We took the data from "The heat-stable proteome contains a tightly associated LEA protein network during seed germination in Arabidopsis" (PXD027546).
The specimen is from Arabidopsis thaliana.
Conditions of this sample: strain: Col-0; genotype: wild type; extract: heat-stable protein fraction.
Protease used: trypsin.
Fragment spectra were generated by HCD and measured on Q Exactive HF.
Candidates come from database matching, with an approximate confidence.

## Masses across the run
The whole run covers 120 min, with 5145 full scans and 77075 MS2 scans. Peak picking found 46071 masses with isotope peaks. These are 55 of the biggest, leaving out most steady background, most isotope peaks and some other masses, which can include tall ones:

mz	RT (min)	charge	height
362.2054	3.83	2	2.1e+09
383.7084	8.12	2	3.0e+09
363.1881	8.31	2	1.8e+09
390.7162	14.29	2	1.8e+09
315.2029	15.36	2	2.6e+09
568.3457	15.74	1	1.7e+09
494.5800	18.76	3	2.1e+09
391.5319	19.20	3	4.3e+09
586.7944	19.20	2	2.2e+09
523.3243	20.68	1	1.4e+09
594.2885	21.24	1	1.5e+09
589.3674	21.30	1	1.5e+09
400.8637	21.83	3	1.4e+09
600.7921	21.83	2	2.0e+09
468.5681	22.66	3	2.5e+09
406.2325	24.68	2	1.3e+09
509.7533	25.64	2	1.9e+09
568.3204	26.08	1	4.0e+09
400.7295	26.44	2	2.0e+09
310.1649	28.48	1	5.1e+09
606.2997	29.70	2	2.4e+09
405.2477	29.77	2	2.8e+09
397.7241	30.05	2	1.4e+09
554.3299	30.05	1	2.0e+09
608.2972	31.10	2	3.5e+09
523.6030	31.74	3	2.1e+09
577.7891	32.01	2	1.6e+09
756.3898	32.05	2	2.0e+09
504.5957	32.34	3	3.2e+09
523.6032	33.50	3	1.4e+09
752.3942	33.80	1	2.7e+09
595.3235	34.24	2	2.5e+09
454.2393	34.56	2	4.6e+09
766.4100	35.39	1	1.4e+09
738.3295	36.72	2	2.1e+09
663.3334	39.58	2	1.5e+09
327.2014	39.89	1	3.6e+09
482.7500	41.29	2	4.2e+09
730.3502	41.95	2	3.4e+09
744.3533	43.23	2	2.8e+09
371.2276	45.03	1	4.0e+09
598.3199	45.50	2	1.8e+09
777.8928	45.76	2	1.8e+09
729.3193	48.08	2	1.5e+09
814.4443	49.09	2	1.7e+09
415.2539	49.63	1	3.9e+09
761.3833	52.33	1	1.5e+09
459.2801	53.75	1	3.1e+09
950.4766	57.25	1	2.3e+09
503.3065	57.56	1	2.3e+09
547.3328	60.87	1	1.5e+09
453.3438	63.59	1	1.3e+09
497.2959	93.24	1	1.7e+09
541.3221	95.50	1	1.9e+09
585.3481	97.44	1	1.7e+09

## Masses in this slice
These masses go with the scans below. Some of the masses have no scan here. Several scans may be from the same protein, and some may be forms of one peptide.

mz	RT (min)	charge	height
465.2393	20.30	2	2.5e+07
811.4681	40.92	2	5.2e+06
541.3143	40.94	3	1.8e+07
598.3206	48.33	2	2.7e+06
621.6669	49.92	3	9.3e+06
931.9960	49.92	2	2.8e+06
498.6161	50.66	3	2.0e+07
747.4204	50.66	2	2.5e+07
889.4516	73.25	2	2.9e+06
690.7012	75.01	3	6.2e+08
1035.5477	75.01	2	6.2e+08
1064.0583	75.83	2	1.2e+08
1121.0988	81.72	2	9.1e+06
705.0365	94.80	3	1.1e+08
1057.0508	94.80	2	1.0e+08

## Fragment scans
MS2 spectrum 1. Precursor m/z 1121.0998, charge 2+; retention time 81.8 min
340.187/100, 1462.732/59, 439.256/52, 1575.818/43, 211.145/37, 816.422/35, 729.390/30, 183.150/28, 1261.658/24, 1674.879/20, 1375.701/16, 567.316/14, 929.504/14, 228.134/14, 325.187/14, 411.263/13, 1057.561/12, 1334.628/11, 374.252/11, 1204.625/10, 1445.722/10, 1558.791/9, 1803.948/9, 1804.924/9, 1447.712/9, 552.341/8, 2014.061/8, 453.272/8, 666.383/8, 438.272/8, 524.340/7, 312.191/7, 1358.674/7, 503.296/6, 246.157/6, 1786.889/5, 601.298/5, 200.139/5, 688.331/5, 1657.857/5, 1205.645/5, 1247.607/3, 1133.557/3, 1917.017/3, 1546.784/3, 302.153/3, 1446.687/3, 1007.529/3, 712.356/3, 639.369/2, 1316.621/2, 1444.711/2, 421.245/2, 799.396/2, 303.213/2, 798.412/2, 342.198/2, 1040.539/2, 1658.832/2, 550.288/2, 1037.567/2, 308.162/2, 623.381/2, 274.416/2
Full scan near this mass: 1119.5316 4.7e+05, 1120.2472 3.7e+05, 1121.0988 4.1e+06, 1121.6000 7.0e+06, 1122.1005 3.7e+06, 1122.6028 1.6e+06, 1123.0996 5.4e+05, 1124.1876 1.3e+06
What each peak is: 183.150: int(LP-CO) | 200.139: a2 | 211.145: int(LP) | 228.134: b2 | 303.213: y2 | 325.187: b3 | 340.187: int(PLE) | 374.252: y3 | 438.272: b4 | 439.256: int(PLEV) | 453.272: int(LPLE) | 503.296: y4 | 552.341: int(PLEVI) | 567.316: b5 | 639.369: int(PLEVIS) | 666.383: b6 | 712.356: y6-NH3 | 729.390: y6 | 798.412: y7-H2O | 799.396: y7-NH3 | 816.422: y7 | 929.504: y8 | 1007.529: y18++ | 1037.567: b10 | 1040.539: y9-NH3 | 1057.561: y9 | 1204.625: y10 | 1261.658: y11 | 1358.674: y12-NH3 | 1375.701: y12 | 1444.711: y13-H2O | 1445.722: y13-NH3 | 1462.732: y13 | 1558.791: y14-NH3 | 1575.818: y14 | 1657.857: y15-NH3 | 1674.879: y15 | 1786.889: y16-NH3 | 1803.948: y16 | 1917.017: y17 | 2014.061: y18
Best candidate: [+43.0058]-ALPLEVISNGFQISPEEARK
Match confidence: medium, 75%
From: 12S seed storage protein CRC (CRC, Q96318), if the peptide is right

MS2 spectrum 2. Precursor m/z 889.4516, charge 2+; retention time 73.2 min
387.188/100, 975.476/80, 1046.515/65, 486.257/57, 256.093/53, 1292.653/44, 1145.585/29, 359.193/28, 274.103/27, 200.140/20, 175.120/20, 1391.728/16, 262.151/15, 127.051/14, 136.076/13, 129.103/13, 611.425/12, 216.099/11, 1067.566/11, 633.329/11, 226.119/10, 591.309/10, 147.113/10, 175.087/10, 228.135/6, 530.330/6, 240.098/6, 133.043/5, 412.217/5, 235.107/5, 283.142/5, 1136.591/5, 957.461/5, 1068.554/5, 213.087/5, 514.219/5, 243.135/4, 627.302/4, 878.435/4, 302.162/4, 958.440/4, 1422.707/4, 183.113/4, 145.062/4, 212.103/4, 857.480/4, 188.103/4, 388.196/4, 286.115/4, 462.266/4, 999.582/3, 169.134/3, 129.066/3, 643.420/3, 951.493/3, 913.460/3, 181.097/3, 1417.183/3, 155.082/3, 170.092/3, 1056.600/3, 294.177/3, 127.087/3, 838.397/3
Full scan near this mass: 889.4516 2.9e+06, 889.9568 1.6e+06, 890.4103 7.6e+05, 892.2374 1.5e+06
What each peak is: 145.062: b1 | 175.120: y1 | 243.135: int(EI) | 256.093: b2-H2O | 262.151: y2 | 274.103: b2 | 359.193: a3 | 387.188: b3 | 462.266: y4 | 486.257: b4 | 514.219: int(PTGEE) | 591.309: y5 | 627.302: int(PTGEEI) | 633.329: b5 | 878.435: y8 | 957.461: y9-H2O | 958.440: y9-NH3 | 975.476: y9 | 1046.515: y10 | 1145.585: y11 | 1292.653: y12 | 1391.728: y13
Best candidate: [+43.0058]-TEIVFVAPTGEEISSR
Match confidence: fairly high, 90%
From: Methyl-CpG-binding domain-containing protein 10 (MBD10, Q9XI36)

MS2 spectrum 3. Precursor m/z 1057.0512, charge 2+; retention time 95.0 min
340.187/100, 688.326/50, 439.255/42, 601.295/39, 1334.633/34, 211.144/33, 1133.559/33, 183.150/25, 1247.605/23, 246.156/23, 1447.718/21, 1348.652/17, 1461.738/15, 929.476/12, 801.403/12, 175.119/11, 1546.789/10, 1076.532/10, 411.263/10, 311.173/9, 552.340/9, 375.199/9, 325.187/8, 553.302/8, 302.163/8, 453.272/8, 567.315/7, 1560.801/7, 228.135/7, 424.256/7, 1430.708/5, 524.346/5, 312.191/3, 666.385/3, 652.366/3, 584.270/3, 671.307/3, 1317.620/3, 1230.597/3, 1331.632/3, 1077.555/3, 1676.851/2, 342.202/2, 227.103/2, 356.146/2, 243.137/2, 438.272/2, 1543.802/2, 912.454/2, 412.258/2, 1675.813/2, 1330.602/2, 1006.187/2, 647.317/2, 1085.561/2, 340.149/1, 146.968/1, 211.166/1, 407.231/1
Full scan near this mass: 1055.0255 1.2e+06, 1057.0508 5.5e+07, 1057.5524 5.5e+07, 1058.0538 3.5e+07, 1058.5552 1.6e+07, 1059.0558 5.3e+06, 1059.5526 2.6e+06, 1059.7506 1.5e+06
What each peak is: 175.119: y1 | 183.150: int(LP-CO) | 211.144: int(LP) | 227.103: int(PE) | 228.135: b2 | 246.156: y2 | 325.187: b3 | 340.187: int(PLE) | 342.202: int(LEV) | 356.146: int(PEE) | 375.199: y3 | 438.272: b4 | 439.255: int(PLEV) | 453.272: int(LPLE) | 552.340: int(PLEVI) | 567.315: b5 | 584.270: y5-NH3 | 601.295: y5 | 666.385: b6 | 671.307: y6-NH3 | 688.326: y6 | 801.403: y7 | 929.476: y8 | 1076.532: y9 | 1133.559: y10 | 1247.605: y11 | 1317.620: y12-NH3 | 1334.633: y12 | 1447.718: y13 | 1546.789: y14
Best candidate: [+43.0058]-ALPLEVISNGFQISPEEAR
Match confidence: fairly high, 85%
From: 12S seed storage protein CRC (CRC, Q96318)

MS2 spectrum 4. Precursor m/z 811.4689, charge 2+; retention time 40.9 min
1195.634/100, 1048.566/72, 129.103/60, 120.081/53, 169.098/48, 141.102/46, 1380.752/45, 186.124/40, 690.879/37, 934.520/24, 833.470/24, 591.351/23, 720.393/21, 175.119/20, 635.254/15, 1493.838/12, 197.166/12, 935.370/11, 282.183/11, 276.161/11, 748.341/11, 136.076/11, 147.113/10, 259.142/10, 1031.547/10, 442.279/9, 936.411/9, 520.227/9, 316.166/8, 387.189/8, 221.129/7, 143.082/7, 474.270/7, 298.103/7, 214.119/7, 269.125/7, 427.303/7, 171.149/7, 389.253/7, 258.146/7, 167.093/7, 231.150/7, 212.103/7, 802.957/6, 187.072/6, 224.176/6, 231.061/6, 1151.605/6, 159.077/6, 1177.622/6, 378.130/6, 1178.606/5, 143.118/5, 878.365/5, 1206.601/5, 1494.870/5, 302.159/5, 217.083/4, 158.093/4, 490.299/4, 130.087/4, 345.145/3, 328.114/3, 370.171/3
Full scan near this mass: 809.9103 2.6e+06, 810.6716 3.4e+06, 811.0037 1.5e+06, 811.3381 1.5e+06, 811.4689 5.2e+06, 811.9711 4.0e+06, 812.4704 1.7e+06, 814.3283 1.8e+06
What each peak is: 120.081: Imm-F | 158.093: y1-NH3 | 175.119: y1 | 224.176: b2-H2O | 259.142: y2-NH3 | 389.253: y3 | 427.303: b3 | 490.299: y4 | 591.351: y5 | 690.879: y11++ | 720.393: y6 | 802.957: prec-NH3++ | 833.470: y7 | 934.520: y8 | 1031.547: y9-NH3 | 1048.566: y9 | 1177.622: y10-H2O | 1178.606: y10-NH3 | 1195.634: y10 | 1380.752: y11 | 1493.838: y12
Best candidate: KIK[+57.0215]FNTLETTLTR
Match confidence: fairly high, 90%
From: 12S seed storage protein CRC (CRC, Q96318)

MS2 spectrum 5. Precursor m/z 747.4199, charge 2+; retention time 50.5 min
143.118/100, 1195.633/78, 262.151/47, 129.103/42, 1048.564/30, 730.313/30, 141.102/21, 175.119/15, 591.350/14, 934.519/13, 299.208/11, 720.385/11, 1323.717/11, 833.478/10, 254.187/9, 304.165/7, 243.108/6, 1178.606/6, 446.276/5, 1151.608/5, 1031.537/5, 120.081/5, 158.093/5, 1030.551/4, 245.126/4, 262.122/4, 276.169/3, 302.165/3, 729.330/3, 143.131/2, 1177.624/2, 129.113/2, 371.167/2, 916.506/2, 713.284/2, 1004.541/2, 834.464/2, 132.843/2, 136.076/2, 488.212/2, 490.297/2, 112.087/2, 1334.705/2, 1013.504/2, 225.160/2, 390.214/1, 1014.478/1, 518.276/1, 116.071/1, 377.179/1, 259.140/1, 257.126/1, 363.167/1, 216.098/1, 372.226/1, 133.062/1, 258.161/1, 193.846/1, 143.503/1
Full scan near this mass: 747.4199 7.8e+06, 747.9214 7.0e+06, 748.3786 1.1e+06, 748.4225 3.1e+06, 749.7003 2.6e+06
Compared with scan 4, this peptide measures about 128.10 Da lighter. The peaks in common include that scan's y1, y4, y5, y6, y7, y8, y9 and y10. Shifted by that mass: scan 4's b3 to 299.208 (b2 here).
What each peak is: 112.087: Imm-R-NH3 | 120.081: Imm-F | 129.113: Imm-R | 143.118: a1 | 158.093: y1-NH3 | 175.119: y1 | 216.098: int(NT) | 258.161: y2-H2O | 259.140: y2-NH3 | 276.169: y2 | 299.208: b2 | 363.167: int(FNT) | 372.226: y3-NH3 | 390.214: int(KFN) | 446.276: b3 | 490.297: y4 | 591.350: y5 | 720.385: y6 | 833.478: y7 | 916.506: y8-H2O | 934.519: y8 | 1004.541: b8 | 1030.551: y9-H2O | 1031.537: y9-NH3 | 1048.564: y9 | 1177.624: y10-H2O | 1178.606: y10-NH3 | 1195.633: y10 | 1323.717: y11
Best candidate: [+57.0215]-IKFNTLETTLTR
Match confidence: fairly high, 85%
From: 12S seed storage protein CRC (CRC, Q96318)

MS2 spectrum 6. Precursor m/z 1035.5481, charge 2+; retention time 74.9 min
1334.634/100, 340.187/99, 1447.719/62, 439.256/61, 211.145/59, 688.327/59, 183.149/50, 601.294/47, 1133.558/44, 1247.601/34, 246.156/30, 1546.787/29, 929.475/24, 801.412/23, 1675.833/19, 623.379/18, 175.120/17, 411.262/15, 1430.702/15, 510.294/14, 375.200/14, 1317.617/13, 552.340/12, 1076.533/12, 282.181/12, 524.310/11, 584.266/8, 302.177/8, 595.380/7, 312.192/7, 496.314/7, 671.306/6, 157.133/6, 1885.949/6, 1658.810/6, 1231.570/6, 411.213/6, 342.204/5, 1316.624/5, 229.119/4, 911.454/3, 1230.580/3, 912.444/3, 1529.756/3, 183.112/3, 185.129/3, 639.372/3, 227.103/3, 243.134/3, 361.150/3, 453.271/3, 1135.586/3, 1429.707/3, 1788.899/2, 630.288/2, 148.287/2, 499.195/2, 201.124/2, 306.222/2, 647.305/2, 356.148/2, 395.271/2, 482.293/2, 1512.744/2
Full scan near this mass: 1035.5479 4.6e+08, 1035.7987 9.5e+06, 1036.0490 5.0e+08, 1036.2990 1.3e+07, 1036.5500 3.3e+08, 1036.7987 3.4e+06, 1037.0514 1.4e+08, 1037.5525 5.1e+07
Relative to scan 3, this peptide measures about 43.01 Da lighter. Recurring here: that scan's y7, y8, y9, y10, y11, y12, y13 and y14. Shifted by that mass: that scan's b2 to 185.129, b3 to 282.181, b4 to 395.271, b5 to 524.310, b6 to 623.379.
What each peak is: 157.133: a2 | 175.120: y1 | 183.112: int(IS-H2O) | 183.149: int(LP-CO) | 185.129: b2 | 201.124: int(IS) | 211.145: int(LP) | 227.103: int(PE) | 229.119: int(EV) | 243.134: int(LE) | 246.156: y2 | 282.181: b3 | 340.187: int(PLE) | 342.204: int(LEV) | 356.148: int(PEE) | 375.200: y3 | 395.271: b4 | 439.256: int(PLEV) | 453.271: int(LPLE) | 496.314: a5 | 524.310: b5 | 552.340: int(PLEVI) | 584.266: y5-NH3 | 595.380: a6 | 601.294: y5 | 623.379: b6 | 639.372: int(PLEVIS) | 671.306: y6-NH3 | 688.327: y6 | 801.412: y7 | 911.454: y8-H2O | 912.444: y8-NH3 | 929.475: y8 | 1076.533: y9 | 1133.558: y10 | 1230.580: y11-NH3 | 1247.601: y11 | 1316.624: y12-H2O | 1317.617: y12-NH3 | 1334.634: y12 | 1429.707: y13-H2O | 1430.702: y13-NH3 | 1447.719: y13 | 1529.756: y14-NH3 | 1546.787: y14 | 1658.810: y15-NH3 | 1675.833: y15 | 1788.899: y16 | 1885.949: y17
Best candidate: ALPLEVISNGFQISPEEAR
Match confidence: high, 99%
From: 12S seed storage protein CRC (CRC, Q96318)

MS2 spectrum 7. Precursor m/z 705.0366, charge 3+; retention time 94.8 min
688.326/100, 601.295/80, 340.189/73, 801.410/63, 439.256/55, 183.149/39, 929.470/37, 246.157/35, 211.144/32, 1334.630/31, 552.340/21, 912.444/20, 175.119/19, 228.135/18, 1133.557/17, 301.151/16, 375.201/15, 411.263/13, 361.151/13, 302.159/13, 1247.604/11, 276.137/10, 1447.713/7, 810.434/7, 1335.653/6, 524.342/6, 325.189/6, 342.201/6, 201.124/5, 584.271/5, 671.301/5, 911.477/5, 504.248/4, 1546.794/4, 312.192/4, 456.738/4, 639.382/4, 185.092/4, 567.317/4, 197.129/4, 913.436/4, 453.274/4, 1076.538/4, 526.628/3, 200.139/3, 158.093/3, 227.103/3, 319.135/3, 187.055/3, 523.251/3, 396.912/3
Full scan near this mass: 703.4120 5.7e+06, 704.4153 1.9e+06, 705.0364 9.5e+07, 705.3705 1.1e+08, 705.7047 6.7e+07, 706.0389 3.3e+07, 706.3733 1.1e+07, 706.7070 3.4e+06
The same neutral mass as scan 3, in a different charge state and at about the same time. The peaks in common include scan 3's y7, y8, y9, y10, y11, y12, y13 and y14.
What each peak is: 158.093: y1-NH3 | 175.119: y1 | 183.149: int(LP-CO) | 185.092: int(SP) | 200.139: a2 | 201.124: int(IS) | 211.144: int(LP) | 227.103: int(PE) | 228.135: b2 | 246.157: y2 | 276.137: int(FQ) | 301.151: y5++ | 325.189: b3 | 340.189: int(PLE) | 342.201: int(LEV) | 375.201: y3 | 439.256: int(PLEV) | 453.274: int(LPLE) | 504.248: y4 | 552.340: int(PLEVI) | 567.317: b5 | 584.271: y5-NH3 | 601.295: y5 | 671.301: y6-NH3 | 688.326: y6 | 801.410: y7 | 912.444: y8-NH3 | 929.470: y8 | 1076.538: y9 | 1133.557: y10 | 1247.604: y11 | 1334.630: y12 | 1447.713: y13 | 1546.794: y14
Best candidate: [+43.0058]-ALPLEVISNGFQISPEEAR
Match confidence: medium, 75%
From: 12S seed storage protein CRC (CRC, Q96318), if the peptide is right

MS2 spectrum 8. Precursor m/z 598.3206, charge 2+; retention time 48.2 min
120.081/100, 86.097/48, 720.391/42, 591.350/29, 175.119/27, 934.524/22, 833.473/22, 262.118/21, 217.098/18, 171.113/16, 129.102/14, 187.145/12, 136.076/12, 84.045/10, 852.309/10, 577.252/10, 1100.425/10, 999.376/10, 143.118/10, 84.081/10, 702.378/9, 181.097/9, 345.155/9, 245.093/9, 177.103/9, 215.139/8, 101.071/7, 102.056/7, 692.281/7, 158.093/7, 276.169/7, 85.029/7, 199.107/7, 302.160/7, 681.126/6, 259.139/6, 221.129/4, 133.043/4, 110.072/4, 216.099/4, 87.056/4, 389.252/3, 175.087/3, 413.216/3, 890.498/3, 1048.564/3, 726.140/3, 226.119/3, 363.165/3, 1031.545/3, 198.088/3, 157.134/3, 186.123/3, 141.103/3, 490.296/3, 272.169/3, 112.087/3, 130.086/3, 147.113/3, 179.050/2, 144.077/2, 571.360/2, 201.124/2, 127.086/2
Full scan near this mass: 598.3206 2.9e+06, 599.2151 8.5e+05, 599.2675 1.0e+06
Compared with scan 5, the neutral mass is about 298.20 Da lighter. The peaks in common include scan 5's y1, y2, y4, y5, y6, y7, y8 and y9.
What each peak is: 84.045: Imm-E-H2O | 86.097: Imm-L/I | 87.056: Imm-N | 102.056: Imm-E | 112.087: Imm-R-NH3 | 120.081: Imm-F | 158.093: y1-NH3 | 175.119: y1 | 187.145: int(TL-CO) | 198.088: int(NT-H2O) | 215.139: int(TL) | 216.099: int(NT) | 245.093: b2-NH3 | 259.139: y2-NH3 | 262.118: b2 | 276.169: y2 | 345.155: b3-H2O | 363.165: b3 | 389.252: y3 | 490.296: y4 | 591.350: y5 | 702.378: y6-H2O | 720.391: y6 | 833.473: y7 | 934.524: y8 | 1031.545: y9-NH3 | 1048.564: y9
Best candidate: FNTLETTLTR
Match confidence: high, 99%
From: 12S seed storage protein CRC (CRC, Q96318)

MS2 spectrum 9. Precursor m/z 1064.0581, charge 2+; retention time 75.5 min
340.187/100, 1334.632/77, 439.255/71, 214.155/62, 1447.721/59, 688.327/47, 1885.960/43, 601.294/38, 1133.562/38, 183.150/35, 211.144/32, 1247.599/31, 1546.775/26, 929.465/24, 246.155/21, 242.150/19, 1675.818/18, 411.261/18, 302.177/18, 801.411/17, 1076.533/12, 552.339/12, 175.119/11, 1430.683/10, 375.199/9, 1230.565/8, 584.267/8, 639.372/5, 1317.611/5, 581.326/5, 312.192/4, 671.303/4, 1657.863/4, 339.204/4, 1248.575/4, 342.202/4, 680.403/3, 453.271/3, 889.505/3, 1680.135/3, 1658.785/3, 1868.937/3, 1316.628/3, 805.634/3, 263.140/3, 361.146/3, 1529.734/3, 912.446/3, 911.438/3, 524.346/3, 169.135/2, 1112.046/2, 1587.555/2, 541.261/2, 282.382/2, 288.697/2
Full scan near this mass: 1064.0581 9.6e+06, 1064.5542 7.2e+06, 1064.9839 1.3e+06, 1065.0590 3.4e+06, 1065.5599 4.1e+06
Against scan 6, this peptide measures about 57.02 Da heavier. The peaks in common include that scan's y9, y10, y11, y12, y13, y14, y15 and y17. Moved by the same mass: that scan's b2 to 242.150, b3 to 339.204, b5 to 581.326, b6 to 680.403.
What each peak is: 175.119: y1 | 183.150: int(LP-CO) | 211.144: int(LP) | 214.155: a2 | 242.150: b2 | 246.155: y2 | 339.204: b3 | 340.187: int(PLE) | 342.202: int(LEV) | 375.199: y3 | 439.255: int(PLEV) | 453.271: int(LPLE) | 552.339: int(PLEVI) | 581.326: b5 | 584.267: y5-NH3 | 601.294: y5 | 639.372: int(PLEVIS) | 671.303: y6-NH3 | 680.403: b6 | 688.327: y6 | 801.411: y7 | 912.446: y8-NH3 | 929.465: y8 | 1076.533: y9 | 1133.562: y10 | 1230.565: y11-NH3 | 1247.599: y11 | 1316.628: y12-H2O | 1317.611: y12-NH3 | 1334.632: y12 | 1430.683: y13-NH3 | 1447.721: y13 | 1546.775: y14 | 1658.785: y15-NH3 | 1675.818: y15 | 1868.937: y17-NH3 | 1885.960: y17
Best candidate: [+57.0215]-ALPLEVISNGFQISPEEAR
Match confidence: low, 60%
From: 12S seed storage protein CRC (CRC, Q96318), if the peptide is right

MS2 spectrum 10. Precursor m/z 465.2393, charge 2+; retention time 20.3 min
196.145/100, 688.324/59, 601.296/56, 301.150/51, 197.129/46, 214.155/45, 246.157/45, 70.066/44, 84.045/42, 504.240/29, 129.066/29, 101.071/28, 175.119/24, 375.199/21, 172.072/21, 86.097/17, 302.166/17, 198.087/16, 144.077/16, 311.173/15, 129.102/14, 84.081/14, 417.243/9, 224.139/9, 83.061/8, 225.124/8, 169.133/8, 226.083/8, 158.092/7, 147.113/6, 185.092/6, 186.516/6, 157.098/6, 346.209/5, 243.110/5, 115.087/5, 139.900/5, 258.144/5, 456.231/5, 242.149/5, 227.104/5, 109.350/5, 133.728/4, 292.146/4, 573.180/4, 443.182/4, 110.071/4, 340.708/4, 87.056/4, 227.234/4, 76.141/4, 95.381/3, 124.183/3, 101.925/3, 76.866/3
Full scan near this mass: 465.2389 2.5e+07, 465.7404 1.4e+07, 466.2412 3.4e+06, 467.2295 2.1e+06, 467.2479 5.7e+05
Against scan 6, this peptide measures about 1140.62 Da lighter. The peaks in common include that scan's y1, y2, y3, y5 and y6.
What each peak is: 70.066: Imm-P | 84.045: Imm-E-H2O | 86.097: Imm-L/I | 101.071: a1 | 157.098: int(SP-CO) | 158.092: y1-NH3 | 175.119: y1 | 185.092: int(SP) | 214.155: a2 | 224.139: b2-H2O | 225.124: b2-NH3 | 227.104: int(PE) | 242.149: b2 | 246.157: y2 | 292.146: y5-H2O++ | 301.150: y5++ | 311.173: b3-H2O | 375.199: y3 | 456.231: prec-H2O++ | 504.240: y4 | 601.296: y5 | 688.324: y6
Best candidate: QISPEEAR
Match confidence: high, 99%
From: 12S seed storage protein CRC (CRC, Q96318) (or a close relative)

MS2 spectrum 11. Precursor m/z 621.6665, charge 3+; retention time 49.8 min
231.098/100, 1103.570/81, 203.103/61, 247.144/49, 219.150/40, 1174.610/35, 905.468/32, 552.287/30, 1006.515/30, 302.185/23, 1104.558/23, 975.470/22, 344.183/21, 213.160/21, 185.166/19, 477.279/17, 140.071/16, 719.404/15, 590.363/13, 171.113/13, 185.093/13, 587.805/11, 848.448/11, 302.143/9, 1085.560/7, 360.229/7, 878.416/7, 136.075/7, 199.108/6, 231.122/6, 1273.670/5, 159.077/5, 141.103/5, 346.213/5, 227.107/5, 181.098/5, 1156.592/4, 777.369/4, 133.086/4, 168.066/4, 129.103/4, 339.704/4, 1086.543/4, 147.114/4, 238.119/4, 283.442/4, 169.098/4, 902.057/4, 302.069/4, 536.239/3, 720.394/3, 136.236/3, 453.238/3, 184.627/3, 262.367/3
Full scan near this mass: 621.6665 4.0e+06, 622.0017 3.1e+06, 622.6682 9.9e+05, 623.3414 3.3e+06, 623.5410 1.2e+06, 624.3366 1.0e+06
What each peak is: 129.103: y1-H2O | 141.103: int(AP-CO) | 147.114: y1 | 159.077: int(TG) | 169.098: int(AP) | 171.113: int(VA) | 181.098: int(PT-H2O) | 185.166: int(IV-CO) | 199.108: int(PT) | 203.103: a2 | 213.160: int(IV) | 219.150: int(VF-CO) | 231.098: b2 | 247.144: int(VF) | 344.183: b3 | 346.213: int(VFV) | 360.229: int(IVF) | 453.238: y8++ | 477.279: y4 | 552.287: y10++ | 587.805: y11++ | 590.363: y5 | 719.404: y6 | 848.448: y7 | 905.468: y8 | 1006.515: y9 | 1085.560: y10-H2O | 1086.543: y10-NH3 | 1103.570: y10 | 1156.592: y11-H2O | 1174.610: y11 | 1273.670: y12
Best candidate: TEIVFVAPTGEEISSRK
Match confidence: high, 99%
From: Methyl-CpG-binding domain-containing protein 10 (MBD10, Q9XI36)

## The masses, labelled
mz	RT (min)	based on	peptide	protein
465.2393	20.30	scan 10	QISPEEAR	CRC (or a close relative)
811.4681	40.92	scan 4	KIK[+57.0215]FNTLETTLTR	CRC
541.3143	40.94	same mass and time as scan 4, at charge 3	KIK[+57.0215]FNTLETTLTR	CRC
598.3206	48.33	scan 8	FNTLETTLTR	CRC
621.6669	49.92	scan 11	TEIVFVAPTGEEISSRK	MBD10
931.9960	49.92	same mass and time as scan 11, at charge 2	TEIVFVAPTGEEISSRK	MBD10
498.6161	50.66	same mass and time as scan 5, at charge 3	[+57.0215]-IKFNTLETTLTR	CRC
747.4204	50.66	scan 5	[+57.0215]-IKFNTLETTLTR	CRC
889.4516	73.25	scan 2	[+43.0058]-TEIVFVAPTGEEISSR	MBD10
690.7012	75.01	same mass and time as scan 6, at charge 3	ALPLEVISNGFQISPEEAR	CRC
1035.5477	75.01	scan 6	ALPLEVISNGFQISPEEAR	CRC
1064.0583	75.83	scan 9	[+57.0215]-ALPLEVISNGFQISPEEAR (uncertain)	CRC, if the peptide is right
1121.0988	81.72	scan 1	[+43.0058]-ALPLEVISNGFQISPEEARK (uncertain)	CRC, if the peptide is right
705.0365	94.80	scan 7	[+43.0058]-ALPLEVISNGFQISPEEAR (uncertain)	CRC, if the peptide is right
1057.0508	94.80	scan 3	[+43.0058]-ALPLEVISNGFQISPEEAR	CRC

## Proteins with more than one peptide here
- Scans 2 and 11: 2 peptides of Methyl-CpG-binding domain-containing protein 10 (MBD10, Q9XI36). These scans cover residues 33-49 of its 384 residues.
- Scans 3, 4, 5, 6, 8 and 10: 5 peptides of 12S seed storage protein CRC (CRC, Q96318). These scans cover residues 477-508 of its 524 residues. 1 of the peptides could also come from a close relative. Scans 1, 7 and 9 may belong here too.